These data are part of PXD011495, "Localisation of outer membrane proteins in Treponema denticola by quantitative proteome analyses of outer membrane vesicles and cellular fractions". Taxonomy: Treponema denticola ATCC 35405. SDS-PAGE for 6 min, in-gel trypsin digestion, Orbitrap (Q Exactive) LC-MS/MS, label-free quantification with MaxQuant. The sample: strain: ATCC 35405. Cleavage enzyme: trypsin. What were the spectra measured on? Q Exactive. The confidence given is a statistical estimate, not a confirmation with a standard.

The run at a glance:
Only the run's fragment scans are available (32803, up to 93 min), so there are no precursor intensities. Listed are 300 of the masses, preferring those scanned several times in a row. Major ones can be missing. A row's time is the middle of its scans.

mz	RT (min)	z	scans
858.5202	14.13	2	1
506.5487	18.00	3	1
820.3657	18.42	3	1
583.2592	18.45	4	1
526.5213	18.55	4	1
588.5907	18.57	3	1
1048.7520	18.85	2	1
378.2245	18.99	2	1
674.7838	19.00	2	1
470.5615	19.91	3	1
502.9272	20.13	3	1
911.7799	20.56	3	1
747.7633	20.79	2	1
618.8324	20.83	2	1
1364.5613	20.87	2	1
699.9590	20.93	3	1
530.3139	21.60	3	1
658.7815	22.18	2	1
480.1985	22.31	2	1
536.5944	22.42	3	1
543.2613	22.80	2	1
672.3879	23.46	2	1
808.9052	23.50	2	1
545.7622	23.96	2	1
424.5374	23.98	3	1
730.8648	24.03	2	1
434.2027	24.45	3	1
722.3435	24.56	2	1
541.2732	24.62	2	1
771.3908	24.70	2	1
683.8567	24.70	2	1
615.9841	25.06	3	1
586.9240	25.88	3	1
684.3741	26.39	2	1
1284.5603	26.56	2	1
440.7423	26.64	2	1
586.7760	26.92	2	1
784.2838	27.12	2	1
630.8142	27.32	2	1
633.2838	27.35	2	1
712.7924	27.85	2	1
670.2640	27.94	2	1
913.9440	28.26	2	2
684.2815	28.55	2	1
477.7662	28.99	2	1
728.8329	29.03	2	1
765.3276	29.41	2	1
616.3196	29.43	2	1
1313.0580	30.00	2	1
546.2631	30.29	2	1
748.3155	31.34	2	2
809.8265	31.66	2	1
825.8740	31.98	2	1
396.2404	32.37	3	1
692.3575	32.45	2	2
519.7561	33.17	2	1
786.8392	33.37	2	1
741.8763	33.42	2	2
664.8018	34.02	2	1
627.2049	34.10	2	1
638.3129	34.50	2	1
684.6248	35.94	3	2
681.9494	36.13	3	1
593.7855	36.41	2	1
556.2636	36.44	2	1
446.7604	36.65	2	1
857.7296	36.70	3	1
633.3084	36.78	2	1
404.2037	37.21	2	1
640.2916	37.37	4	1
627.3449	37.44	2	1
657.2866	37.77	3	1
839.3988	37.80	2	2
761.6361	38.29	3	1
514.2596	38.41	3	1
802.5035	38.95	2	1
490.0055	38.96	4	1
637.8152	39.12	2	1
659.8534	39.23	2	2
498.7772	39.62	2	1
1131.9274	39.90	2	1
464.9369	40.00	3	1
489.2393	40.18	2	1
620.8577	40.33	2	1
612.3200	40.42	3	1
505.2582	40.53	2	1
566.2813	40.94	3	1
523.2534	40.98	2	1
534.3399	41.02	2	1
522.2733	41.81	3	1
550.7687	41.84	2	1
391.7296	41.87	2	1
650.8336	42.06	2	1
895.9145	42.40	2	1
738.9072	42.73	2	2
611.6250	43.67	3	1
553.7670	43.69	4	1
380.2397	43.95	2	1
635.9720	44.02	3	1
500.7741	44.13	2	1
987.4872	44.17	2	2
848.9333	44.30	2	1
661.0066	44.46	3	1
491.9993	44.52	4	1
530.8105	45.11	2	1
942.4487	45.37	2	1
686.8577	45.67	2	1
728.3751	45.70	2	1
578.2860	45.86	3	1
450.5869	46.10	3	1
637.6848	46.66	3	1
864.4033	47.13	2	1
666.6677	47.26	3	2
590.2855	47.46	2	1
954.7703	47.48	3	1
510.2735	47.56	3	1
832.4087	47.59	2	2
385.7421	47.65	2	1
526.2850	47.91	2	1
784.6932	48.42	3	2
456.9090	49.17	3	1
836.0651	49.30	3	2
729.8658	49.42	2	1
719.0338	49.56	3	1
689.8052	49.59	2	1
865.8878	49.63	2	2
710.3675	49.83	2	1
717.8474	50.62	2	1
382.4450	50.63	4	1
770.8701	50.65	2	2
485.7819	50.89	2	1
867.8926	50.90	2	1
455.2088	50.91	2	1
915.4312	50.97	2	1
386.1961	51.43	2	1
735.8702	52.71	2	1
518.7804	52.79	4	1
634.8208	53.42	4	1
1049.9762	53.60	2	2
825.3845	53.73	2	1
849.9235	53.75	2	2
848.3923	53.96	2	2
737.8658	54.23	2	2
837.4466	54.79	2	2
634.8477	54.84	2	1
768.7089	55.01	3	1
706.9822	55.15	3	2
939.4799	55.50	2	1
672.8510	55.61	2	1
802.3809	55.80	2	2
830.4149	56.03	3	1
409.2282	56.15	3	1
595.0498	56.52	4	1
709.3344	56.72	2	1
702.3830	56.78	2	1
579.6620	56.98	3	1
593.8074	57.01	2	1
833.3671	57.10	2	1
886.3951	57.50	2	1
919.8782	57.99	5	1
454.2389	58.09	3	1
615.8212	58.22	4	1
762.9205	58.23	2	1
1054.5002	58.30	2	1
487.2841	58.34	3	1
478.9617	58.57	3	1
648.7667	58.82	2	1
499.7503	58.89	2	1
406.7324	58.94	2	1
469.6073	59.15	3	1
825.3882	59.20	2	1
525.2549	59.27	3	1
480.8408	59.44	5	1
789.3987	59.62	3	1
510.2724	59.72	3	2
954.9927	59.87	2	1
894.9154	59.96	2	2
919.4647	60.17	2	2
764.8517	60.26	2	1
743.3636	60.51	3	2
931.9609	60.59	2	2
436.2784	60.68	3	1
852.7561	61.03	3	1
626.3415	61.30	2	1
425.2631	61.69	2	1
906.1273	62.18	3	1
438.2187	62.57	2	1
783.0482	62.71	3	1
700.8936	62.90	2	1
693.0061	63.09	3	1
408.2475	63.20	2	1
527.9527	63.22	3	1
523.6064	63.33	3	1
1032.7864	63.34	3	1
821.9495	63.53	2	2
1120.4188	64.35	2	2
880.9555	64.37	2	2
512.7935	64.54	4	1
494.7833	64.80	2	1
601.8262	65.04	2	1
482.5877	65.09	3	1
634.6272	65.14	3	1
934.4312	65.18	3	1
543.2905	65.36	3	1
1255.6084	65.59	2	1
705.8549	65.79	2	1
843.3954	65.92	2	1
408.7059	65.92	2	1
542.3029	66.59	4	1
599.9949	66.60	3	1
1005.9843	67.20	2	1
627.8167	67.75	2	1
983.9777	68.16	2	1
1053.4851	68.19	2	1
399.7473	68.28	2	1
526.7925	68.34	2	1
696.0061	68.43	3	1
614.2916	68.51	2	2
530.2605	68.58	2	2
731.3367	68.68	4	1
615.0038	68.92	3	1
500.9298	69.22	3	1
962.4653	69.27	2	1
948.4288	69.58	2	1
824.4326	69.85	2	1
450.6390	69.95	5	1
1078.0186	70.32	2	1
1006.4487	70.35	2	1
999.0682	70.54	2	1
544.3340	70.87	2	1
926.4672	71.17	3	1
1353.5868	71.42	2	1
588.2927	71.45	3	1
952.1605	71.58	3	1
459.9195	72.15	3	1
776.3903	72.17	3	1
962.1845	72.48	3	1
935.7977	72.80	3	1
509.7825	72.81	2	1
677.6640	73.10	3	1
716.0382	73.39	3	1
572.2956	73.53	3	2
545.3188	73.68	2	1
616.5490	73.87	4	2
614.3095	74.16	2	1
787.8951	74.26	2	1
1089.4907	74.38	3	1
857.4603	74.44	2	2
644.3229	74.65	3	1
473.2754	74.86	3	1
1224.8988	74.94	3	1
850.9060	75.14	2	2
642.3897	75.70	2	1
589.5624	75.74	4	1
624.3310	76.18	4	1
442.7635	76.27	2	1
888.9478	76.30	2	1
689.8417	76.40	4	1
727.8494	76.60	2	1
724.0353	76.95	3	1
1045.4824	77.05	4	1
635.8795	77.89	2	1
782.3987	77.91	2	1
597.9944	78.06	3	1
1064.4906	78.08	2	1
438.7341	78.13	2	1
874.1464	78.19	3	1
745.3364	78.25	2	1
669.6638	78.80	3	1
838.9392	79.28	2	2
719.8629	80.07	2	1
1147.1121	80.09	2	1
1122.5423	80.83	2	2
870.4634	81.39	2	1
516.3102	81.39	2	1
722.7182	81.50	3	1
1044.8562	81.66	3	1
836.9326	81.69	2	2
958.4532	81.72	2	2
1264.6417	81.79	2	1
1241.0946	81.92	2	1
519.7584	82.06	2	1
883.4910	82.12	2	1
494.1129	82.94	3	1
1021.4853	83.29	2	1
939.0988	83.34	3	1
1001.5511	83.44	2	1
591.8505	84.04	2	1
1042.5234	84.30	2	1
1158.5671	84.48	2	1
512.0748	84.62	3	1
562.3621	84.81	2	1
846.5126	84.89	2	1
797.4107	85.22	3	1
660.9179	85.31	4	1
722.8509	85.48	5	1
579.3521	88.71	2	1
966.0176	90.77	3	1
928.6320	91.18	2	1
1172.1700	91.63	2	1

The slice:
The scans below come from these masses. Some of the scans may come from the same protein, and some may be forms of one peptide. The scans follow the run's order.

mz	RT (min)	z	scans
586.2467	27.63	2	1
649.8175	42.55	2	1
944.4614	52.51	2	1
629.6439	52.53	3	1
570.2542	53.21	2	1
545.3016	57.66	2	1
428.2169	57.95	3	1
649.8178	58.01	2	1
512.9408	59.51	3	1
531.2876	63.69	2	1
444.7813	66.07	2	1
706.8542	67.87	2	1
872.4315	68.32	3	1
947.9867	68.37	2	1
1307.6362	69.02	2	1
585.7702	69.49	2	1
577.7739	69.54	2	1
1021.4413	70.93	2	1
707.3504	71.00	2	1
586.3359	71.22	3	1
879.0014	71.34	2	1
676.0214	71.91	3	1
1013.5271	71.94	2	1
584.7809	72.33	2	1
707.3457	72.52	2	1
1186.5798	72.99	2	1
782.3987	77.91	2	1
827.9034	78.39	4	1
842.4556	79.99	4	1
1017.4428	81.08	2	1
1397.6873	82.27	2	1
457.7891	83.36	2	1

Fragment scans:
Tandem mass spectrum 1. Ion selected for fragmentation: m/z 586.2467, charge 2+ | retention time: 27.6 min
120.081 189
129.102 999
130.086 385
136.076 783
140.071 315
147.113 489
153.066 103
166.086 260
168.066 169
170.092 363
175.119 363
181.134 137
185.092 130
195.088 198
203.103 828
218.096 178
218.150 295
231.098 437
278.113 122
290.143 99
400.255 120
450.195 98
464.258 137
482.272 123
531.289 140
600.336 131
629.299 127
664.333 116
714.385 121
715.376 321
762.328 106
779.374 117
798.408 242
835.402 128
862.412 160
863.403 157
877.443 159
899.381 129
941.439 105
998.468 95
Peaks accounted for:
- y1, 175.119
- y2, 290.143
- y4, 531.289
- y6, 779.374
- y6-CH4SO, 715.376
- y7-CH4SO, 862.412
- a2, 218.096
Proposed peptide: NMM[+15.9949]TM[+15.9949]QLDR
Confidence: 85%
Competing matches: NM[+15.9949]MTM[+15.9949]QLDR 5%
Protein: Lipoprotein (TDE_2188, Q73KM9)

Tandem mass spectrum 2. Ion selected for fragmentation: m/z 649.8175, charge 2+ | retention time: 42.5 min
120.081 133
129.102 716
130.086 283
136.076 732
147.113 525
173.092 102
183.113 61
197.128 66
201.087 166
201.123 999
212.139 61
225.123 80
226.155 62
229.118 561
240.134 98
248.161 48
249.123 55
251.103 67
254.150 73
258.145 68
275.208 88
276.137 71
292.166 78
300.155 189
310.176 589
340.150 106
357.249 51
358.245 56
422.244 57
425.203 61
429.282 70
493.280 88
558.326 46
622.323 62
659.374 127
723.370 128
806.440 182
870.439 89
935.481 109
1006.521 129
Peaks accounted for:
- y1, 147.113
- y2, 275.208
- y3, 422.244
- y4, 493.280
- y5, 622.323
- y6, 723.370
- y7, 870.439
- b2, 229.118
- b3, 300.155
- y1-H2O, 129.102
- y1-NH3, 130.086
- y3-CH4SO, 358.245
- y4-CH4SO, 429.282
- y5-CH4SO, 558.326
- y6-CH4SO, 659.374
- y7-CH4SO, 806.440
- y8-CH4SO, 935.481
- y9-CH4SO, 1006.521
- a2, 201.123
- internal-AE-CO, 173.092
- internal-AE, 201.087
- internal-FT, 249.123
- internal-M[+15.9949]K, 276.137
- imm. F, 120.081
Proposed peptide: DLAEFTEAM[+15.9949]KK
Confidence: 99%
Protein: Conserved domain protein (TDE_2369, Q73K53)

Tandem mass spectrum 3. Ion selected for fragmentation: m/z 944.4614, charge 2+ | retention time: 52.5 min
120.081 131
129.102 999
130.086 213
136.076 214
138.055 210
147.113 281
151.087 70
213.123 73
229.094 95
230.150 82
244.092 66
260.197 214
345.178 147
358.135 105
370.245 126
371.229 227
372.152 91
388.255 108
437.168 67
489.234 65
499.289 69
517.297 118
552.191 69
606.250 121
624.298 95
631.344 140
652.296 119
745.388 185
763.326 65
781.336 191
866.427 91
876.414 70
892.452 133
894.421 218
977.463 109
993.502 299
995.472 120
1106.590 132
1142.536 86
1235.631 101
Peaks accounted for:
- y1, 147.113
- y2, 260.197
- y3, 388.255
- y4, 517.297
- y5, 631.344
- y6, 745.388
- y7, 892.452
- y8, 993.502
- y9, 1106.590
- y10, 1235.631
- b2, 230.150
- b3, 345.178
- b5, 489.234
- b6, 652.296
- b7, 781.336
- b8, 894.421
- b9, 995.472
- b10, 1142.536
- y1-H2O, 129.102
- y1-NH3, 130.086
- y3-H2O, 370.245
- y3-NH3, 371.229
- y4-H2O, 499.289
- b2-NH3, 213.123
- b7-H2O, 763.326
- b8-H2O, 876.414
- b9-H2O, 977.463
- a6, 624.298
- a8, 866.427
- internal-NN, 229.094
- internal-NE, 244.092
- internal-NNE, 358.135
- internal-NEQ, 372.152
- internal-SGYE, 437.168
- imm. F, 120.081
- imm. Y, 136.076
Proposed peptide: KTDSGYEITFNNEQLK picked at isotope +1
Confidence: 99%
Protein: Lipoprotein (TDE_2188, Q73KM9)

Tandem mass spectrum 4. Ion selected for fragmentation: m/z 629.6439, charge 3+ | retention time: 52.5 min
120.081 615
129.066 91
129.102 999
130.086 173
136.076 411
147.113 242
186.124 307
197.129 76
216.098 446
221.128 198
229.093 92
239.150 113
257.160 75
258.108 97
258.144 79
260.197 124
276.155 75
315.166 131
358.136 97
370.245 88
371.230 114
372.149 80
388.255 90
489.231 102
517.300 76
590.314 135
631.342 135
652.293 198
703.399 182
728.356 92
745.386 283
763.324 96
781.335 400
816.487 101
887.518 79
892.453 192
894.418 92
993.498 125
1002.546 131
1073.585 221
Peaks accounted for:
- y1, 147.113
- y2, 260.197
- y3, 388.255
- y4, 517.300
- y5, 631.342
- y6, 745.386
- y7, 892.453
- y8, 993.498
- y12++, 728.356
- b5, 489.231
- b6, 652.293
- b7, 781.335
- b8, 894.418
- y1-H2O, 129.102
- y1-NH3, 130.086
- y3-H2O, 370.245
- y3-NH3, 371.230
- b7-H2O, 763.324
- internal-NN, 229.093
- internal-EQ, 258.108
- internal-NNE, 358.136
- internal-NEQ, 372.149
- imm. F, 120.081
- imm. Y, 136.076
Proposed peptide: KTDSGYEITFNNEQLK
Confidence: 99%
Protein: Lipoprotein (TDE_2188, Q73KM9)

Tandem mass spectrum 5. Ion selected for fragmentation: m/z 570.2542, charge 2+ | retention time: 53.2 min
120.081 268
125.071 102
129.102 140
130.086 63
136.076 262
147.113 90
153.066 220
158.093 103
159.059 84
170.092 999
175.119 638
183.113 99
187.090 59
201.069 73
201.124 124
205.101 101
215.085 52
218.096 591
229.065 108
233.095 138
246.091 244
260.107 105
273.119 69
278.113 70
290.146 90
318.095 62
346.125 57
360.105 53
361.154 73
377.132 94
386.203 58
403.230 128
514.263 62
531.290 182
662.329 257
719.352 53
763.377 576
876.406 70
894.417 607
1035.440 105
Compared with scan 1, the neutral mass is about 31.99 Da lighter. Recurring here: that scan's y1, y2 and y4.
Peaks accounted for:
- y1, 175.119
- y2, 290.146
- y3, 403.230
- y4, 531.290
- y5, 662.329
- y6, 763.377
- y7, 894.417
- b2, 246.091
- b3, 377.132
- y1-NH3, 158.093
- y2-NH3, 273.119
- y3-NH3, 386.203
- y4-NH3, 514.263
- y7-H2O, 876.406
- b2-NH3, 229.065
- b3-NH3, 360.105
- a2, 218.096
- internal-MT-CO, 205.101
- internal-MT-H2O, 215.085
- internal-MT, 233.095
- internal-MQ, 260.107
- internal-TMQ, 361.154
Proposed peptide: NMMTMQLDR
Confidence: 99%
Protein: Lipoprotein (TDE_2188, Q73KM9)

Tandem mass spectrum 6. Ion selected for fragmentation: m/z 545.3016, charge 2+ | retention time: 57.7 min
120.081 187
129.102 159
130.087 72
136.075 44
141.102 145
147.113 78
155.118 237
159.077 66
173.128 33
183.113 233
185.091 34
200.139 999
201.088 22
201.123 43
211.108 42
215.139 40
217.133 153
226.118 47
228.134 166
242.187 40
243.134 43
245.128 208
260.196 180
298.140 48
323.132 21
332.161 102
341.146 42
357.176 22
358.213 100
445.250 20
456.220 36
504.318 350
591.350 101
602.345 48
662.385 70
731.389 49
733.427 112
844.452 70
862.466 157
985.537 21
Peaks accounted for:
- y1, 147.113
- y2, 260.196
- y4, 504.318
- y5, 591.350
- y6, 662.385
- y7, 733.427
- y8, 862.466
- b2, 228.134
- b3, 357.176
- y1-H2O, 129.102
- y1-NH3, 130.087
- y2-H2O, 242.187
- y7-H2O++, 358.213
- y8-H2O, 844.452
- b2-NH3, 211.108
- a2, 200.139
- internal-AS, 159.077
- internal-SP, 185.091
- internal-EA, 201.088
- internal-IE-CO, 215.139
- internal-PF-CO, 217.133
- internal-IE, 243.134
- internal-PF, 245.128
- internal-SPF, 332.161
- imm. F, 120.081
Proposed peptide: NIEAASPFLK
Confidence: 99%
Protein: Lipoprotein (TDE_2188, Q73KM9)

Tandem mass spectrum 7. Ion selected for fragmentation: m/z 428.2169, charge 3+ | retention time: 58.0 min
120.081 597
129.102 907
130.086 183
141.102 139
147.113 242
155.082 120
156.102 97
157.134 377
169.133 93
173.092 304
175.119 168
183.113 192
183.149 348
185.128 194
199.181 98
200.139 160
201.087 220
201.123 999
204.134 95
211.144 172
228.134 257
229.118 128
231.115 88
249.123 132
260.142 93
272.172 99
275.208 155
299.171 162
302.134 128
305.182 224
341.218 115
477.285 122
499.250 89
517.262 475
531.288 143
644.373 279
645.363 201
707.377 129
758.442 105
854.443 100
Compared with scan 2, the neutral mass is about 15.99 Da lighter. Recurring here: scan 2's b2, y1 and y2. Shifted by that mass: scan 2's y4 to 477.285, y6 to 707.377, y7 to 854.443.
Peaks accounted for:
- y1, 147.113
- y2, 275.208
- y4, 477.285
- y6, 707.377
- y7, 854.443
- b2, 229.118
- y1-H2O, 129.102
- y1-NH3, 130.086
- a2, 201.123
- internal-TEA, 302.134
- imm. F, 120.081
Proposed peptide: DLAEFTEAMKK
Confidence: 99%
Protein: Conserved domain protein (TDE_2369, Q73K53)

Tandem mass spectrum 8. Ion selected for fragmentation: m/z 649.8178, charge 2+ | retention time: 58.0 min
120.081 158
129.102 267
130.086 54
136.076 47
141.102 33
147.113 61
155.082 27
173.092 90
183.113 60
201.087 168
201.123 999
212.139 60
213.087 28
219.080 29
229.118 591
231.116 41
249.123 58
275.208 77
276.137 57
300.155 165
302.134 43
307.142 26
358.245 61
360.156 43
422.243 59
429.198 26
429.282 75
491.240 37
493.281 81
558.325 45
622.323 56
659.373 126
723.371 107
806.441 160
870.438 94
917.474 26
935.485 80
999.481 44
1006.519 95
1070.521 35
Same precursor as scan 2, but 15 min later. Shared peaks include scan 2's b3, y1, y2, y3, y4, y5, y6 and y7.
Peaks accounted for:
- y1, 147.113
- y2, 275.208
- y3, 422.243
- y4, 493.281
- y5, 622.323
- y6, 723.371
- y7, 870.438
- y8, 999.481
- y9, 1070.521
- b2, 229.118
- b3, 300.155
- b4, 429.198
- y1-H2O, 129.102
- y1-NH3, 130.086
- y3-CH4SO, 358.245
- y4-CH4SO, 429.282
- y5-CH4SO, 558.325
- y6-CH4SO, 659.373
- y7-CH4SO, 806.441
- y8-CH4SO, 935.485
- y8-H2O++, 491.240
- y9-CH4SO, 1006.519
- a2, 201.123
- internal-AE-CO, 173.092
- internal-AE, 201.087
- internal-AM[+15.9949], 219.080
- internal-FT, 249.123
- internal-M[+15.9949]K, 276.137
- internal-TEA, 302.134
- imm. F, 120.081
Proposed peptide: DLAEFTEAM[+15.9949]KK
Confidence: 99%
Protein: Conserved domain protein (TDE_2369, Q73K53)

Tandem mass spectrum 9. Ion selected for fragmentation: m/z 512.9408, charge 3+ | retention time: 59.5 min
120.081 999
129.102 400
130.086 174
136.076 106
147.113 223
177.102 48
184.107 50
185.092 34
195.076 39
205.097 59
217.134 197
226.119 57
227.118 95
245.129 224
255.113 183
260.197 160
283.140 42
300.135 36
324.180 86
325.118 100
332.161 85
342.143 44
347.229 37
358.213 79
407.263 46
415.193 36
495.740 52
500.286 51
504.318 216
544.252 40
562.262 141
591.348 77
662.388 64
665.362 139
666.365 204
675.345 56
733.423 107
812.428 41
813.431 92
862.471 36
Against scan 6, the neutral mass is about 447.21 Da heavier. The peaks in common include that scan's y1, y2, y4, y5, y6, y7 and y8. Shifted by that mass: that scan's b2 to 675.345 (b6 here).
Peaks accounted for:
- y1, 147.113
- y2, 260.197
- y3, 407.263
- y4, 504.318
- y5, 591.348
- y6, 662.388
- y7, 733.423
- y8, 862.471
- b2, 205.097
- b5, 562.262
- b6, 675.345
- y1-H2O, 129.102
- y1-NH3, 130.086
- y7-H2O++, 358.213
- b5-H2O, 544.252
- a2, 177.102
- internal-SP, 185.092
- internal-PF-CO, 217.134
- internal-PF, 245.129
- internal-SPF, 332.161
- internal-GDKN, 415.193
- imm. F, 120.081
Proposed peptide: FGDKNIEAASPFLK
Confidence: 99%
Protein: Lipoprotein (TDE_2188, Q73KM9)

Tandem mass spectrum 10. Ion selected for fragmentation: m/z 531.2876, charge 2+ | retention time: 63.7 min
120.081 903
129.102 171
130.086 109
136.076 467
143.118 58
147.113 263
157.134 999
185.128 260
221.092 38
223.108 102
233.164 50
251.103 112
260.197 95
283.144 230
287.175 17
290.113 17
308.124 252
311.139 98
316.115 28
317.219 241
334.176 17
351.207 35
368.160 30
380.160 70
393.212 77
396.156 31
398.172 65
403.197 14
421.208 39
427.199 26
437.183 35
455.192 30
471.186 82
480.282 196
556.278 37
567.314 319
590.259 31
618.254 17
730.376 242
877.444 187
Peaks accounted for:
- y1, 147.113
- y2, 260.197
- y3, 317.219
- y4, 480.282
- y5, 567.314
- y6, 730.376
- y7, 877.444
- b2, 185.128
- y1-H2O, 129.102
- y1-NH3, 130.086
- a2, 157.134
- internal-YG, 221.092
- internal-YS-CO, 223.108
- internal-YS, 251.103
- internal-FY-CO, 283.144
- internal-SYG-H2O, 290.113
- internal-SYG, 308.124
- internal-FY, 311.139
- internal-YGI, 334.176
- internal-FYS-H2O, 380.160
- internal-FYS, 398.172
- internal-SYGI, 421.208
- internal-YSYG, 471.186
- imm. F, 120.081
- imm. Y, 136.076
Proposed peptide: ALFYSYGIK
Confidence: 99%
Protein: Lipoprotein (TDE_2188, Q73KM9)

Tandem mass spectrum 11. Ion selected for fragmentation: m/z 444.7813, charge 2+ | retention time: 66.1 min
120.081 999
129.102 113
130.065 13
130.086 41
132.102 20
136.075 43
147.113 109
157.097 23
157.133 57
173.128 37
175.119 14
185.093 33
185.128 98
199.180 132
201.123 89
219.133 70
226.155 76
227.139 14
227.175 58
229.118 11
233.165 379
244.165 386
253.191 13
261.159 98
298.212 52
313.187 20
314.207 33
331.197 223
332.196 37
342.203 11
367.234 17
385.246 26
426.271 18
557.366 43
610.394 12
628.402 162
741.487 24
Peaks accounted for:
- y1, 147.113
- y2, 244.165
- y3, 331.197
- y5, 557.366
- y6, 628.402
- y7, 741.487
- b2, 261.159
- b3, 332.196
- y1-H2O, 129.102
- y1-NH3, 130.086
- y2-H2O, 226.155
- y2-NH3, 227.139
- y3-H2O, 313.187
- y4-H2O, 426.271
- y6-H2O, 610.394
- a2, 233.165
- internal-SP-CO, 157.097
- internal-LA-CO, 157.133
- internal-IS-CO, 173.128
- internal-SP, 185.093
- internal-LA, 185.128
- internal-LI-CO, 199.180
- internal-IS, 201.123
- internal-LI, 227.175
- internal-LAL, 298.212
- internal-LIS, 314.207
- internal-ALIS, 385.246
- imm. F, 120.081
Proposed peptide: FLALISPK
Confidence: 99%
Protein: Lipoprotein (TDE_2188, Q73KM9)

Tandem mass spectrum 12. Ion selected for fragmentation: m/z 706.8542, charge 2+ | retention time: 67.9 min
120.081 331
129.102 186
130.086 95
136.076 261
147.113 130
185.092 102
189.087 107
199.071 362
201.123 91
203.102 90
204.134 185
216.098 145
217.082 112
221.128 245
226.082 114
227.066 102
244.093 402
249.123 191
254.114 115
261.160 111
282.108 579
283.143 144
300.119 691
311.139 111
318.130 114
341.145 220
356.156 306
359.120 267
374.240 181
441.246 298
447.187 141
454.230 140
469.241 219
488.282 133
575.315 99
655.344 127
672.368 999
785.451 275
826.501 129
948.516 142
Peaks accounted for:
- y1, 147.113
- y2, 204.134
- y4, 374.240
- y5, 488.282
- y6, 575.315
- y7, 672.368
- y8, 785.451
- y9, 948.516
- b2, 217.082
- b3, 318.130
- y1-H2O, 129.102
- y1-NH3, 130.086
- y7-NH3, 655.344
- b2-H2O, 199.071
- b3-H2O, 300.119
- b4-H2O, 447.187
- a2, 189.087
- internal-PS, 185.092
- internal-TT, 203.102
- internal-TF-CO, 221.128
- internal-TF, 249.123
- internal-FY-CO, 283.143
- internal-FY, 311.139
- internal-PSNG, 356.156
- internal-PSNGI, 469.241
- imm. F, 120.081
- imm. Y, 136.076
Proposed peptide: DTTFYLPSNGIGK
Confidence: 99%
Protein: Lipoprotein (TDE_2188, Q73KM9)

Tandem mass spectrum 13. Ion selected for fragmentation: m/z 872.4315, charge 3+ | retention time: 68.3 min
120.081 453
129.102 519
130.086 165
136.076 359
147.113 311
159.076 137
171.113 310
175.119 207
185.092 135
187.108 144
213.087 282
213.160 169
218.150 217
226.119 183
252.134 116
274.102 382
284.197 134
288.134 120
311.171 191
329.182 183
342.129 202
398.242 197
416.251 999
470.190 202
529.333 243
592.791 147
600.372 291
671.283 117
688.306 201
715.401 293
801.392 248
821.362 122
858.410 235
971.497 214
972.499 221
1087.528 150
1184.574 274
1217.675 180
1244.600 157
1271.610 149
Peaks accounted for:
- y1, 147.113
- y2, 218.150
- y4, 416.251
- y5, 529.333
- y6, 600.372
- y7, 715.401
- y9, 972.499
- y10, 1087.528
- y11, 1184.574
- y11++, 592.791
- y12, 1271.610
- b6, 688.306
- b7, 801.392
- b8, 858.410
- b9, 971.497
- b12, 1244.600
- y1-H2O, 129.102
- y1-NH3, 130.086
- y4-H2O, 398.242
- b2-H2O, 226.119
- b6-NH3, 671.283
- internal-TG, 159.076
- internal-IG, 171.113
- internal-SP, 185.092
- internal-VS, 187.108
- internal-PD, 213.087
- internal-TGD, 274.102
- internal-IIG, 284.197
- internal-GITG, 329.182
- internal-PDE, 342.129
- internal-PDEQ, 470.190
Proposed peptide: DKGC[+57.0215]NIIGITGDVSPDEQDALPTAK picked at isotope +1
Confidence: 99%
Protein: Conserved domain protein (TDE_2369, Q73K53)

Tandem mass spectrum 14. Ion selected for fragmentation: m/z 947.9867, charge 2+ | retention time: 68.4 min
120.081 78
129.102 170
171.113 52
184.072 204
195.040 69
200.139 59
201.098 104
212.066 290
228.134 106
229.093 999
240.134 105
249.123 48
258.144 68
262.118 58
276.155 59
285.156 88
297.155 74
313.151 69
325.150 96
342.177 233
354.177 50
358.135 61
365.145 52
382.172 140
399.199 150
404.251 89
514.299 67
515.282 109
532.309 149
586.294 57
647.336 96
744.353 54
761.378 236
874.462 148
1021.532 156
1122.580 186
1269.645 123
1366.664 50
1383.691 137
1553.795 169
Peaks accounted for:
- y2, 276.155
- y3, 404.251
- y4, 532.309
- y5, 647.336
- y6, 761.378
- y7, 874.462
- y8, 1021.532
- y9, 1122.580
- y10, 1269.645
- y11, 1383.691
- y13, 1553.795
- b2, 229.093
- b3, 342.177
- b4, 399.199
- y1-H2O, 129.102
- y2-H2O, 258.144
- y4-H2O, 514.299
- y4-NH3, 515.282
- y6-NH3, 744.353
- y11-NH3, 1366.664
- b2-NH3, 212.066
- b3-NH3, 325.150
- b4-NH3, 382.172
- a2, 201.098
- internal-IG, 171.113
- internal-NI-CO, 200.139
- internal-NI, 228.134
- internal-FT, 249.123
- internal-NF, 262.118
- internal-NIG, 285.156
- internal-NDQ, 358.135
- imm. F, 120.081
Proposed peptide: NNIGLNFTFINDQKEK
Confidence: 99%
Protein: Lipoprotein (TDE_2188, Q73KM9)

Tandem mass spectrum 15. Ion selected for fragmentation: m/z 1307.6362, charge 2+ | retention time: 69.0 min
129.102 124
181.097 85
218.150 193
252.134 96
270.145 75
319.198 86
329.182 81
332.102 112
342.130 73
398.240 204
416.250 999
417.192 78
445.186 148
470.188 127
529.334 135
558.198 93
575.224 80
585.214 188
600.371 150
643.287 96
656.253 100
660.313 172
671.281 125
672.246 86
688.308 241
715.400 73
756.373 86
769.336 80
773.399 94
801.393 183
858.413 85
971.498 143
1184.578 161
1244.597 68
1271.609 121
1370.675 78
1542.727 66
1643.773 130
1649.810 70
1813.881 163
Peaks accounted for:
- y2, 218.150
- y3, 319.198
- y4, 416.250
- y5, 529.334
- y6, 600.371
- y7, 715.400
- y11, 1184.578
- y12, 1271.609
- y13, 1370.675
- y15, 1542.727
- y16, 1643.773
- y18, 1813.881
- b5, 575.224
- b6, 688.308
- b7, 801.393
- b8, 858.413
- b9, 971.498
- b12, 1244.597
- y1-H2O, 129.102
- y4-H2O, 398.240
- b5-NH3, 558.198
- b6-NH3, 671.281
- a6, 660.313
- a7, 773.399
- internal-PTA-H2O, 252.134
- internal-PTA, 270.145
- internal-GITG, 329.182
- internal-GC[+57.0215]N, 332.102
- internal-PDE, 342.130
- internal-GC[+57.0215]NI, 445.186
- internal-PDEQ, 470.188
- internal-PDEQD, 585.214
- internal-PDEQDA, 656.253
Proposed peptide: DKGC[+57.0215]NIIGITGDVSPDEQDALPTAK
Confidence: 99%
Protein: Conserved domain protein (TDE_2369, Q73K53)

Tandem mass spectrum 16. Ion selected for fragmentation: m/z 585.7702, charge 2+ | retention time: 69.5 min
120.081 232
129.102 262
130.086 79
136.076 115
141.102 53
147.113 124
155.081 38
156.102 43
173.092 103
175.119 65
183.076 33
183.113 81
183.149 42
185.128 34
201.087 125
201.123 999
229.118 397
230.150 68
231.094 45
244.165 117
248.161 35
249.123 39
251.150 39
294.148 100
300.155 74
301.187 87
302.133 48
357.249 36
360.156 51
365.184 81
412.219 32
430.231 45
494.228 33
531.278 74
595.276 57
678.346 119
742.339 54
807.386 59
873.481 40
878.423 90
Relative to scan 2, the neutral mass is about 128.09 Da lighter. Recurring here: that scan's b2, b3 and y1. Shifted by that mass: that scan's y3 to 294.148 (y2 here), y4 to 365.184 (y3 here), y5 to 494.228 (y4 here), y6 to 595.276 (y5 here), y7 to 742.339 (y6 here).
Peaks accounted for:
- y1, 147.113
- y2, 294.148
- y3, 365.184
- y4, 494.228
- y5, 595.276
- y6, 742.339
- b2, 229.118
- b3, 300.155
- y1-H2O, 129.102
- y1-NH3, 130.086
- y2-CH4SO, 230.150
- y3-CH4SO, 301.187
- y4-CH4SO, 430.231
- y5-CH4SO, 531.278
- y6-CH4SO, 678.346
- y7-CH4SO, 807.386
- y8-CH4SO, 878.423
- a2, 201.123
- internal-AE-CO, 173.092
- internal-AE-H2O, 183.076
- internal-LA, 185.128
- internal-AE, 201.087
- internal-FT, 249.123
- internal-TEA, 302.133
- imm. F, 120.081
Proposed peptide: DLAEFTEAM[+15.9949]K
Confidence: 99%
Protein: Conserved domain protein (TDE_2369, Q73K53)

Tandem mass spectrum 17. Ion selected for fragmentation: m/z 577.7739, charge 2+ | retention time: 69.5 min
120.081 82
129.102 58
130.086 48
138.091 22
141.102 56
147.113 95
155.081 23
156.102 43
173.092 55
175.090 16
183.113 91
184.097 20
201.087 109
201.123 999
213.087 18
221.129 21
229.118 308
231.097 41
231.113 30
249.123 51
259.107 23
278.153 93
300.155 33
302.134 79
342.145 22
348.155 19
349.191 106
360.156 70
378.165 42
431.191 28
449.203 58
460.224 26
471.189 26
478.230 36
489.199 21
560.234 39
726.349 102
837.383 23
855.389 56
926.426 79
Against scan 16, the neutral mass is about 15.99 Da lighter. The peaks in common include that scan's b2, b3 and y1. Shifted by that mass: that scan's y2 to 278.153, y3 to 349.191, y4 to 478.230, y6 to 726.349.
Peaks accounted for:
- y1, 147.113
- y2, 278.153
- y3, 349.191
- y4, 478.230
- y6, 726.349
- y7, 855.389
- y8, 926.426
- b2, 229.118
- b3, 300.155
- y1-H2O, 129.102
- y1-NH3, 130.086
- y4-H2O, 460.224
- y7-H2O, 837.383
- a2, 201.123
- internal-AE-CO, 173.092
- internal-AE, 201.087
- internal-TE-H2O, 213.087
- internal-FT-CO, 221.129
- internal-TE, 231.097
- internal-FT-H2O, 231.113
- internal-FT, 249.123
- internal-TEA, 302.134
- internal-AEF, 348.155
- internal-EFT-H2O, 360.156
- internal-EFT, 378.165
- internal-AEFT, 449.203
- imm. F, 120.081
Proposed peptide: DLAEFTEAMK
Confidence: 99%
Protein: Conserved domain protein (TDE_2369, Q73K53)

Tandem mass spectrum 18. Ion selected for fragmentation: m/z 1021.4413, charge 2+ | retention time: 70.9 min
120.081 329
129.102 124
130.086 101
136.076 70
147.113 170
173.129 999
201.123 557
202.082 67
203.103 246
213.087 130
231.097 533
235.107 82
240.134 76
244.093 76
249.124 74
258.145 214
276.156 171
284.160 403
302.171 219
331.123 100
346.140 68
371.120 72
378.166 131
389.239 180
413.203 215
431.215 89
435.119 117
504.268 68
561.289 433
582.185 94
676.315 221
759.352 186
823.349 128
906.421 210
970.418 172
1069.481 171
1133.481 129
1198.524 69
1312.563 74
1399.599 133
Peaks accounted for:
- y1, 147.113
- y2, 276.156
- y3, 389.239
- y4, 504.268
- y5, 561.289
- y6, 676.315
- y7, 823.349
- y8, 970.418
- y9, 1133.481
- b2, 201.123
- b3, 302.171
- b4, 431.215
- y1-H2O, 129.102
- y1-NH3, 130.086
- y2-H2O, 258.145
- y7-CH4SO, 759.352
- y8-CH4SO, 906.421
- y9-CH4SO, 1069.481
- y10-CH4SO, 1198.524
- y11-CH4SO, 1312.563
- y12-CH4SO, 1399.599
- b3-H2O, 284.160
- b4-H2O, 413.203
- a2, 173.129
- internal-SN, 202.082
- internal-TE-CO, 203.103
- internal-TE-H2O, 213.087
- internal-TE, 231.097
- internal-FS, 235.107
- internal-NE, 244.093
- internal-SNE, 331.123
- internal-TEF, 378.166
- internal-M[+15.9949]DGD, 435.119
- imm. F, 120.081
- imm. Y, 136.076
Proposed peptide: SITEFSNEYFM[+15.9949]DGDIEK picked at isotope +1
Confidence: 99%
Protein: Lipoprotein (TDE_2188, Q73KM9)

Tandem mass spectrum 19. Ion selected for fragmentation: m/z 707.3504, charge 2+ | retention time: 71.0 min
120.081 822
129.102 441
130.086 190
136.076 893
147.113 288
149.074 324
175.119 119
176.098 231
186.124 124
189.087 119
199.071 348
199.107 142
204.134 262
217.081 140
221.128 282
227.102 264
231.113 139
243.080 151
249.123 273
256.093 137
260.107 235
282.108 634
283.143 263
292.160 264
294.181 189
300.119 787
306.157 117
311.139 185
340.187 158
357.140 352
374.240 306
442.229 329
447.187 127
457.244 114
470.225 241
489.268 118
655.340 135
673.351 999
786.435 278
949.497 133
Against scan 12, this peptide measures about 0.99 Da heavier. Shared peaks include that scan's b2, y1, y2 and y4. Moved by the same mass: that scan's y5 to 489.268, y7 to 673.351, y8 to 786.435, y9 to 949.497.
Peaks accounted for:
- y1, 147.113
- y2, 204.134
- y4, 374.240
- y5, 489.268
- y7, 673.351
- y8, 786.435
- y9, 949.497
- b2, 217.081
- y1-H2O, 129.102
- y1-NH3, 130.086
- y2-H2O, 186.124
- y7-H2O, 655.340
- b2-H2O, 199.071
- b3-H2O, 300.119
- b4-H2O, 447.187
- a2, 189.087
- internal-TF-CO, 221.128
- internal-TF-H2O, 231.113
- internal-TF, 249.123
- internal-FY-CO, 283.143
- internal-FY, 311.139
- internal-PSN[+0.9840]G, 357.140
- internal-PSN[+0.9840]GI, 470.225
- imm. F, 120.081
- imm. Y, 136.076
Proposed peptide: DTTFYLPSN[+0.9840]GIGK
Confidence: 99%
Protein: Lipoprotein (TDE_2188, Q73KM9)

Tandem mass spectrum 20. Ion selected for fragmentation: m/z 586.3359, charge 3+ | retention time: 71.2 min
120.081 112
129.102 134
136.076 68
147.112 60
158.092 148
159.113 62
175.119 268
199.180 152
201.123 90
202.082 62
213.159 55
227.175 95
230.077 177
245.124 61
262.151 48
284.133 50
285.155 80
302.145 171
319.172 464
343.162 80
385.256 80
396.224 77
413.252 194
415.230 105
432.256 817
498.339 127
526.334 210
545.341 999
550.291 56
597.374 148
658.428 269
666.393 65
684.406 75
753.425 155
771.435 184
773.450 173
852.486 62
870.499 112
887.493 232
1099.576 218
Peaks accounted for:
- y1, 175.119
- y2, 262.151
- y3, 319.172
- y4, 432.256
- y5, 545.341
- y6, 658.428
- y7, 773.450
- y8, 887.493
- b4, 413.252
- b5, 526.334
- b6, 597.374
- b7, 684.406
- b8, 771.435
- b9, 870.499
- b11, 1099.576
- b11++, 550.291
- y1-NH3, 158.092
- y2-NH3, 245.124
- y3-NH3, 302.145
- y4-NH3, 415.230
- b4-NH3, 396.224
- b7-H2O, 666.393
- b8-H2O, 753.425
- b9-H2O, 852.486
- a4, 385.256
- a5, 498.339
- internal-II-CO, 199.180
- internal-ND-CO, 202.082
- internal-II, 227.175
- internal-ND, 230.077
- internal-GNI, 285.155
- internal-NDI, 343.162
Proposed peptide: KGNIIASSVNDIIIGSR
Confidence: 99%
Protein: Conserved domain protein (TDE_2369, Q73K53)

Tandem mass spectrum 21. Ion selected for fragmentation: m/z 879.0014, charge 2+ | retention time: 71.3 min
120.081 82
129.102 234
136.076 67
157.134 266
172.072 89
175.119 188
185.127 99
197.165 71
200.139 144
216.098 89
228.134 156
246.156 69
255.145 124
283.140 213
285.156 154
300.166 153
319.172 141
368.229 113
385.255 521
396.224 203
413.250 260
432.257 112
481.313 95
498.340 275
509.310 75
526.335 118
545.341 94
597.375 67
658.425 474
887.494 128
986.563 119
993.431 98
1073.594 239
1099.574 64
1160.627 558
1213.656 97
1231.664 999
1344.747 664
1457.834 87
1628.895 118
Same neutral mass as scan 20, in a different charge state and at about the same time. Recurring here: that scan's b6, b11, y1, y3, y4, y5, y6 and y8.
Peaks accounted for:
- y1, 175.119
- y3, 319.172
- y4, 432.257
- y5, 545.341
- y6, 658.425
- y8, 887.494
- y9, 986.563
- y10, 1073.594
- y11, 1160.627
- y12, 1231.664
- y13, 1344.747
- y14, 1457.834
- y16, 1628.895
- b3, 300.166
- b4, 413.250
- b5, 526.335
- b6, 597.375
- b11, 1099.574
- y12-H2O, 1213.656
- b3-NH3, 283.140
- b4-NH3, 396.224
- b5-NH3, 509.310
- a4, 385.255
- a5, 498.340
- internal-IA-CO, 157.134
- internal-GN, 172.072
- internal-IA, 185.127
- internal-NI-CO, 200.139
- internal-NI, 228.134
- internal-GNI, 285.156
Proposed peptide: KGNIIASSVNDIIIGSR
Confidence: 99%
Protein: Conserved domain protein (TDE_2369, Q73K53)

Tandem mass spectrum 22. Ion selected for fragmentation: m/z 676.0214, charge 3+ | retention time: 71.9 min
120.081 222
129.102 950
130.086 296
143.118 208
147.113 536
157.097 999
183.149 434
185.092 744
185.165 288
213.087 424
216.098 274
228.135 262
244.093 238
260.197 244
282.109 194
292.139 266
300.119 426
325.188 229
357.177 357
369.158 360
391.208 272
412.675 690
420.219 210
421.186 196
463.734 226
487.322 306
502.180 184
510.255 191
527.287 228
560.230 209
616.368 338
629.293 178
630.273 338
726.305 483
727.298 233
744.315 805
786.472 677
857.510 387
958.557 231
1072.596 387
Peaks accounted for:
- y1, 147.113
- y2, 260.197
- y4, 487.322
- y5, 616.368
- y7, 786.472
- y8, 857.510
- y9, 958.557
- y10, 1072.596
- b2, 185.092
- b3, 300.119
- b5, 502.180
- b6, 630.273
- b7, 744.315
- b8++, 421.186
- y1-H2O, 129.102
- y1-NH3, 130.086
- b3-H2O, 282.109
- b7-H2O, 726.305
- b8-NH3++, 412.675
- a2, 157.097
- internal-PD, 213.087
- internal-NT, 216.098
- internal-LN, 228.135
- internal-EN, 244.093
- internal-NPL, 325.188
- internal-IEN, 357.177
Proposed peptide: SPDSDKNPLNTAGIENLIK
Confidence: 99%
Protein: Lipoprotein (TDE_2188, Q73KM9)

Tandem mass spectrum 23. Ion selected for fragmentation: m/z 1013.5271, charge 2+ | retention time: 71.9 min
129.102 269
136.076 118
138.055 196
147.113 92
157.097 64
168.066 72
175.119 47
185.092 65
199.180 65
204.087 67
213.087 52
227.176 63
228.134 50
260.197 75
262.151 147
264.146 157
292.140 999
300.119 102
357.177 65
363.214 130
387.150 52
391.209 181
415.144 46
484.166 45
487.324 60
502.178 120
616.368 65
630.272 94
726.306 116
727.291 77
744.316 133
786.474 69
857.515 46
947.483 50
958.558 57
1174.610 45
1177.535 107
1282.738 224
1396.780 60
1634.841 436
Same neutral mass as scan 22, in a different charge state and at about the same time. Shared peaks include scan 22's b7, y1, y2, y4, y5, y7, y8 and y9.
Peaks accounted for:
- y1, 147.113
- y2, 260.197
- y4, 487.324
- y5, 616.368
- y7, 786.474
- y8, 857.515
- y9, 958.558
- y12, 1282.738
- y13, 1396.780
- b2, 185.092
- b3, 300.119
- b4, 387.150
- b5, 502.178
- b6, 630.272
- b7, 744.316
- y1-H2O, 129.102
- b5-H2O, 484.166
- b7-H2O, 726.306
- b7-NH3, 727.291
- a2, 157.097
- internal-IEN, 357.177
- internal-PDSD, 415.144
Proposed peptide: SPDSDKNPLNTAGIENLIK
Confidence: 99%
Protein: Lipoprotein (TDE_2188, Q73KM9)

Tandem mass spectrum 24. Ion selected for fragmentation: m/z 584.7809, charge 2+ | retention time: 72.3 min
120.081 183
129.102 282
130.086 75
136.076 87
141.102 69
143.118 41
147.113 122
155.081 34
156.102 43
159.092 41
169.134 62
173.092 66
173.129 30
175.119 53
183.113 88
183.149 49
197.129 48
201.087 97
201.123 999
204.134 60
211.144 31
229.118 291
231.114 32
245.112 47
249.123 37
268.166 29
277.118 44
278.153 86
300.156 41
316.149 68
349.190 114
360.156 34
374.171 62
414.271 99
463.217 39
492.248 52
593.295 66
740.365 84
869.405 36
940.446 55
Relative to scan 17, this peptide measures about 14.01 Da heavier. Shared peaks include scan 17's b2, b3, y1, y2 and y3. Moved by the same mass: that scan's y4 to 492.248, y6 to 740.365, y7 to 869.405, y8 to 940.446.
Peaks accounted for:
- y1, 147.113
- y2, 278.153
- y3, 349.190
- y4, 492.248
- y5, 593.295
- y6, 740.365
- y7, 869.405
- y8, 940.446
- b2, 229.118
- b3, 300.156
- y1-H2O, 129.102
- y1-NH3, 130.086
- a2, 201.123
- internal-AE-CO, 173.092
- internal-AE, 201.087
- internal-FT-H2O, 231.114
- internal-TE[+14.0157], 245.112
- internal-FT, 249.123
- internal-EF, 277.118
- internal-TE[+14.0157]A, 316.149
- internal-FTE[+14.0157]A, 463.217
- imm. F, 120.081
Proposed peptide: DLAEFTE[+14.0157]AMK
Confidence: 90%
Protein: Conserved domain protein (TDE_2369, Q73K53)

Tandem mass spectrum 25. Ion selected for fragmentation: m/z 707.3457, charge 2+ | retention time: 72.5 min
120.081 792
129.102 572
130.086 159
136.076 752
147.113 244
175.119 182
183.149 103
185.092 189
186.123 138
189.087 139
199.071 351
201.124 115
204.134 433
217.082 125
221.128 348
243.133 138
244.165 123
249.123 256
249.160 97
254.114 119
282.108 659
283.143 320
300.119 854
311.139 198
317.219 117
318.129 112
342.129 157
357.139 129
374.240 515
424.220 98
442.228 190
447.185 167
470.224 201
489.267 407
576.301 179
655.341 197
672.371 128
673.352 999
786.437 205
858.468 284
Same precursor as scan 19, but 2 min later. The peaks in common include scan 19's b2, y1, y2, y4, y5, y7 and y8.
Peaks accounted for:
- y1, 147.113
- y2, 204.134
- y3, 317.219
- y4, 374.240
- y5, 489.267
- y6, 576.301
- y7, 673.352
- y8, 786.437
- b2, 217.082
- b3, 318.129
- y1-H2O, 129.102
- y1-NH3, 130.086
- y2-H2O, 186.123
- y7-H2O, 655.341
- b2-H2O, 199.071
- b3-H2O, 300.119
- b4-H2O, 447.185
- a2, 189.087
- internal-PS, 185.092
- internal-TF-CO, 221.128
- internal-TF, 249.123
- internal-FY-CO, 283.143
- internal-FY, 311.139
- internal-PSN[+0.9840]G, 357.139
- internal-PSN[+0.9840]GI, 470.224
- imm. F, 120.081
- imm. Y, 136.076
Proposed peptide: DTTFYLPSN[+0.9840]GIGK
Confidence: 99%
Protein: Lipoprotein (TDE_2188, Q73KM9)

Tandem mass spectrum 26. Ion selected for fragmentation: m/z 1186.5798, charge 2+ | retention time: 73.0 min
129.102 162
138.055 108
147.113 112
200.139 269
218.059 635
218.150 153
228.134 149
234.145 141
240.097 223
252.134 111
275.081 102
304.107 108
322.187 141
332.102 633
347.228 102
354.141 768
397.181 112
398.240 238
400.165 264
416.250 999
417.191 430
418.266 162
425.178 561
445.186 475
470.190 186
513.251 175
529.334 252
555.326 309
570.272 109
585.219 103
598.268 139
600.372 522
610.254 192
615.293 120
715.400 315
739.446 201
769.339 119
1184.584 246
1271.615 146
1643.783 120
Peaks accounted for:
- y1, 147.113
- y2, 218.150
- y4, 416.250
- y5, 529.334
- y6, 600.372
- y7, 715.400
- y11, 1184.584
- y12, 1271.615
- y16, 1643.783
- b2, 218.059
- b3, 332.102
- b4, 445.186
- b6, 615.293
- y1-H2O, 129.102
- y2-H2O, 200.139
- y4-H2O, 398.240
- b6-NH3, 598.268
- a3, 304.107
- a4, 417.191
- internal-NI, 228.134
- internal-C[+57.0215]N, 275.081
- internal-PDEQ, 470.190
- internal-PDEQD, 585.219
Proposed peptide: GC[+57.0215]NIIGITGDVSPDEQDALPTAK picked at isotope +1
Confidence: 99%
Protein: Conserved domain protein (TDE_2369, Q73K53)

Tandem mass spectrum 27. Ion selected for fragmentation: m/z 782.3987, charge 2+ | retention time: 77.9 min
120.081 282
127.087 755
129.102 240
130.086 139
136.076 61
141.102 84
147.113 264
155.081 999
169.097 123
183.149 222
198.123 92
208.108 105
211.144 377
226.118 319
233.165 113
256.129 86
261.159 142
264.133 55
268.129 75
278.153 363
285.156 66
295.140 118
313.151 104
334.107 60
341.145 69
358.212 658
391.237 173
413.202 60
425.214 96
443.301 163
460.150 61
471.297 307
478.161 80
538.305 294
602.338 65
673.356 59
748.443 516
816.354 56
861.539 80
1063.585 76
Peaks accounted for:
- y1, 147.113
- y2, 278.153
- y3, 391.237
- y4, 538.305
- y6, 748.443
- y9, 1063.585
- b2, 155.081
- b3, 226.118
- b4, 313.151
- b9, 816.354
- y1-H2O, 129.102
- y1-NH3, 130.086
- b3-H2O, 208.108
- b4-H2O, 295.140
- a2, 127.087
- a3, 198.123
- a4, 285.156
- internal-PA-CO, 141.102
- internal-PA, 169.097
- internal-IP-CO, 183.149
- internal-IP, 211.144
- internal-IF-CO, 233.165
- internal-PAS, 256.129
- internal-IF, 261.159
- internal-MSD, 334.107
- internal-PIF, 358.212
- internal-SDIP, 413.202
- internal-IPIF, 471.297
- internal-PIFIM, 602.338
- imm. F, 120.081
Proposed peptide: GPASGMSDIPIFIMK
Confidence: 99%
Protein: Lipoprotein (TDE_2188, Q73KM9)

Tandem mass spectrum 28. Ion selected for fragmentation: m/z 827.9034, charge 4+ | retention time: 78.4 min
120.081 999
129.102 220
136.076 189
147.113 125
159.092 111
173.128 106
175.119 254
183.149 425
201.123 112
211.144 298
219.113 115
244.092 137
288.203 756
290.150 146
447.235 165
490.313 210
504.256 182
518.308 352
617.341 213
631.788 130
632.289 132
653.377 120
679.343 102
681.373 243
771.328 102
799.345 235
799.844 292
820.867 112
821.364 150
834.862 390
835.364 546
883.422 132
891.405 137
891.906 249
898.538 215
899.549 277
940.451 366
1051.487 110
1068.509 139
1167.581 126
Peaks accounted for: none made
Proposed peptide: no confident match

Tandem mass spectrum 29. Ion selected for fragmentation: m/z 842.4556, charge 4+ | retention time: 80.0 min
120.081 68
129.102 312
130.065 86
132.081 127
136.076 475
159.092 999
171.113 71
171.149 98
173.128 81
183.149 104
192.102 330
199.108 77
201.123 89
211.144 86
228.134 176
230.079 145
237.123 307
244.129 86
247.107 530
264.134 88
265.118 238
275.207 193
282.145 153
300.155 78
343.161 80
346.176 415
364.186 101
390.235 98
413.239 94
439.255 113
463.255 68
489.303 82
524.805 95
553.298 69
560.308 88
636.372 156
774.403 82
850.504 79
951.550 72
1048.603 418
Peaks accounted for:
- y2, 275.207
- y3, 390.235
- y4, 489.303
- y5, 636.372
- y7, 850.504
- y8, 951.550
- y9, 1048.603
- y9++, 524.805
- b2, 265.118
- b3, 364.186
- b4, 463.255
- y1-H2O, 129.102
- b2-H2O, 247.107
- b3-H2O, 346.176
- a2, 237.123
- internal-PT-CO, 171.113
- internal-TV-CO, 173.128
- internal-PI-CO, 183.149
- internal-PT, 199.108
- internal-TV, 201.123
- internal-PI, 211.144
- internal-VQ, 228.134
- internal-ND, 230.079
- internal-DK, 244.129
- internal-PTT-H2O, 282.145
- internal-PTT, 300.155
- internal-LDN, 343.161
- internal-PTTI, 413.239
- internal-PILD, 439.255
- internal-PILDN, 553.298
- internal-PTTIF, 560.308
- imm. F, 120.081
- imm. Y, 136.076
- imm. W, 159.092
Proposed peptide: YTVVQYNDTLKPILDNLAAWPTTIFVDKK
Confidence: 90%
Protein: Conserved domain protein (TDE_2369, Q73K53)

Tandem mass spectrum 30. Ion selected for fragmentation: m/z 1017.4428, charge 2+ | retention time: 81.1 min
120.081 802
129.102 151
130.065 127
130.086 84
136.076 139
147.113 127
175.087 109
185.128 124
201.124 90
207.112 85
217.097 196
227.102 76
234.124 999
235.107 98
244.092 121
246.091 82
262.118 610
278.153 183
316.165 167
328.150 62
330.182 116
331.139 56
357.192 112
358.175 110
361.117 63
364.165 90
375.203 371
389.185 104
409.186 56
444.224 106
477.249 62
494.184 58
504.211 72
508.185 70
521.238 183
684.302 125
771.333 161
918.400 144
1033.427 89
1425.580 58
Peaks accounted for:
- y1, 147.113
- y2, 278.153
- y4, 521.238
- y5, 684.302
- y6, 771.333
- y7, 918.400
- y8, 1033.427
- y11, 1425.580
- b2, 262.118
- b3, 375.203
- y1-H2O, 129.102
- y1-NH3, 130.086
- y3-H2O, 389.185
- y4-NH3, 504.211
- b3-H2O, 357.192
- b3-NH3, 358.175
- b4-H2O, 444.224
- a2, 234.124
- internal-LS, 201.124
- internal-SF-CO, 207.112
- internal-SF-H2O, 217.097
- internal-SF, 235.107
- internal-NE, 244.092
- internal-NM, 246.091
- internal-NMD, 361.117
- internal-FFN, 409.186
- internal-SYNE, 494.184
- internal-FNMD, 508.185
- imm. F, 120.081
- imm. Y, 136.076
Proposed peptide: NFLSFFNMDFSYNEMK
Confidence: 99%
Protein: Lipoprotein (TDE_2188, Q73KM9)

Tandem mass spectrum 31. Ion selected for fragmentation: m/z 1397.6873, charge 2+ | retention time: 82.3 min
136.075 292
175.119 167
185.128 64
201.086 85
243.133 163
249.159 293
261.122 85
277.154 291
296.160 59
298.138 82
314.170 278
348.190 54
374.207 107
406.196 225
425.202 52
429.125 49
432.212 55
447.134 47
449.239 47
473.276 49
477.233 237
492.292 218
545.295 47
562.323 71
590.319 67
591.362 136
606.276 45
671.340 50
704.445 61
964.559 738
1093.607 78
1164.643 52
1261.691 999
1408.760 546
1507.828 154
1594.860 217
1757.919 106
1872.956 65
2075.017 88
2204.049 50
Peaks accounted for: none made
Proposed peptide: unidentified

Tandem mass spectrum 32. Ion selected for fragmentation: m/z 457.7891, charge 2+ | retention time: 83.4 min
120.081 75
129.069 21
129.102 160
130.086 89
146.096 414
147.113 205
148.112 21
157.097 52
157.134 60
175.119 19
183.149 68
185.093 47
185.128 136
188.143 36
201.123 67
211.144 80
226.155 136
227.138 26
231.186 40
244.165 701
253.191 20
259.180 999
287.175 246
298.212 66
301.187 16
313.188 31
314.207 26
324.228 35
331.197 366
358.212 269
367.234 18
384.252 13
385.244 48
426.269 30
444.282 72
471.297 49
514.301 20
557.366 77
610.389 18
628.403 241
Against scan 11, this peptide measures about 26.02 Da heavier. The peaks in common include that scan's y1, y2, y3, y5 and y6. Shifted by that mass: that scan's b2 to 287.175, b3 to 358.212.
Peaks accounted for:
- y1, 147.113
- y2, 244.165
- y3, 331.197
- y4, 444.282
- y5, 557.366
- y6, 628.403
- b2, 287.175
- b3, 358.212
- b4, 471.297
- y1-H2O, 129.102
- y1-NH3, 130.086
- y2-H2O, 226.155
- y2-NH3, 227.138
- y3-H2O, 313.188
- y4-H2O, 426.269
- y6-H2O, 610.389
- a1, 146.096
- a2, 259.180
- internal-SP-CO, 157.097
- internal-LA-CO, 157.134
- internal-SP, 185.093
- internal-LA, 185.128
- internal-IS, 201.123
- internal-LAL, 298.212
- internal-LIS, 314.207
- internal-ALIS, 385.244
- imm. F, 120.081
Proposed peptide: [+26.0157]-FLALISPK
Confidence: 85%
Competing matches: none of these 15%
Protein: Lipoprotein (TDE_2188, Q73KM9)

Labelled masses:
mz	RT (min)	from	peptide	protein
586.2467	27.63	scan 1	NMM[+15.9949]TM[+15.9949]QLDR (site uncertain)	Lipoprotein (Q73KM9)
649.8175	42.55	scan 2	DLAEFTEAM[+15.9949]KK	Conserved domain protein (Q73K53)
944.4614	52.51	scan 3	KTDSGYEITFNNEQLK picked at isotope +1	Lipoprotein (Q73KM9)
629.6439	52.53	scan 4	KTDSGYEITFNNEQLK	Lipoprotein (Q73KM9)
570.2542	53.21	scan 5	NMMTMQLDR	Lipoprotein (Q73KM9)
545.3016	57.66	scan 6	NIEAASPFLK	Lipoprotein (Q73KM9)
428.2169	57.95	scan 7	DLAEFTEAMKK	Conserved domain protein (Q73K53)
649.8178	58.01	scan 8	DLAEFTEAM[+15.9949]KK	Conserved domain protein (Q73K53)
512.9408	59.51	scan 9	FGDKNIEAASPFLK	Lipoprotein (Q73KM9)
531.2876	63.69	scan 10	ALFYSYGIK	Lipoprotein (Q73KM9)
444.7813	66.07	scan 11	FLALISPK	Lipoprotein (Q73KM9)
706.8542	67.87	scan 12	DTTFYLPSNGIGK	Lipoprotein (Q73KM9)
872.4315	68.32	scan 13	DKGC[+57.0215]NIIGITGDVSPDEQDALPTAK picked at isotope +1	Conserved domain protein (Q73K53)
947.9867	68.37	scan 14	NNIGLNFTFINDQKEK	Lipoprotein (Q73KM9)
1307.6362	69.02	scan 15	DKGC[+57.0215]NIIGITGDVSPDEQDALPTAK	Conserved domain protein (Q73K53)
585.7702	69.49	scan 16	DLAEFTEAM[+15.9949]K	Conserved domain protein (Q73K53)
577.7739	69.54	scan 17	DLAEFTEAMK	Conserved domain protein (Q73K53)
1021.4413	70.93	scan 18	SITEFSNEYFM[+15.9949]DGDIEK picked at isotope +1	Lipoprotein (Q73KM9)
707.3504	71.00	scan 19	DTTFYLPSN[+0.9840]GIGK	Lipoprotein (Q73KM9)
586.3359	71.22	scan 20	KGNIIASSVNDIIIGSR	Conserved domain protein (Q73K53)
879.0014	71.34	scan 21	KGNIIASSVNDIIIGSR	Conserved domain protein (Q73K53)
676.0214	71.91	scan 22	SPDSDKNPLNTAGIENLIK	Lipoprotein (Q73KM9)
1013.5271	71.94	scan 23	SPDSDKNPLNTAGIENLIK	Lipoprotein (Q73KM9)
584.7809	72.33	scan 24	DLAEFTE[+14.0157]AMK	Conserved domain protein (Q73K53)
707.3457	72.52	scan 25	DTTFYLPSN[+0.9840]GIGK	Lipoprotein (Q73KM9)
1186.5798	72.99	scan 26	GC[+57.0215]NIIGITGDVSPDEQDALPTAK picked at isotope +1	Conserved domain protein (Q73K53)
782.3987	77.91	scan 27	GPASGMSDIPIFIMK	Lipoprotein (Q73KM9)
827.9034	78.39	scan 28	no label	-
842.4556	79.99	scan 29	YTVVQYNDTLKPILDNLAAWPTTIFVDKK	Conserved domain protein (Q73K53)
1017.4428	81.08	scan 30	NFLSFFNMDFSYNEMK	Lipoprotein (Q73KM9)
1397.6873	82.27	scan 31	no label	-
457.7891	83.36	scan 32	[+26.0157]-FLALISPK	Lipoprotein (Q73KM9)

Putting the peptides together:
- Scans 1, 3, 4, 5, 6, 9, 10, 11, 12, 14, 18, 19, 22, 23, 25, 27, 30 and 32: 12 peptides of Lipoprotein (TDE_2188, Q73KM9). These scans cover residues 45-61, 80-198 and 219-234 of its 515 residues.
- Scans 2, 7, 8, 13, 15, 16, 17, 20, 21, 24, 26 and 29: 6 peptides of Conserved domain protein (TDE_2369, Q73K53). These scans cover residues 269-293 and 303-358 of its 365 residues.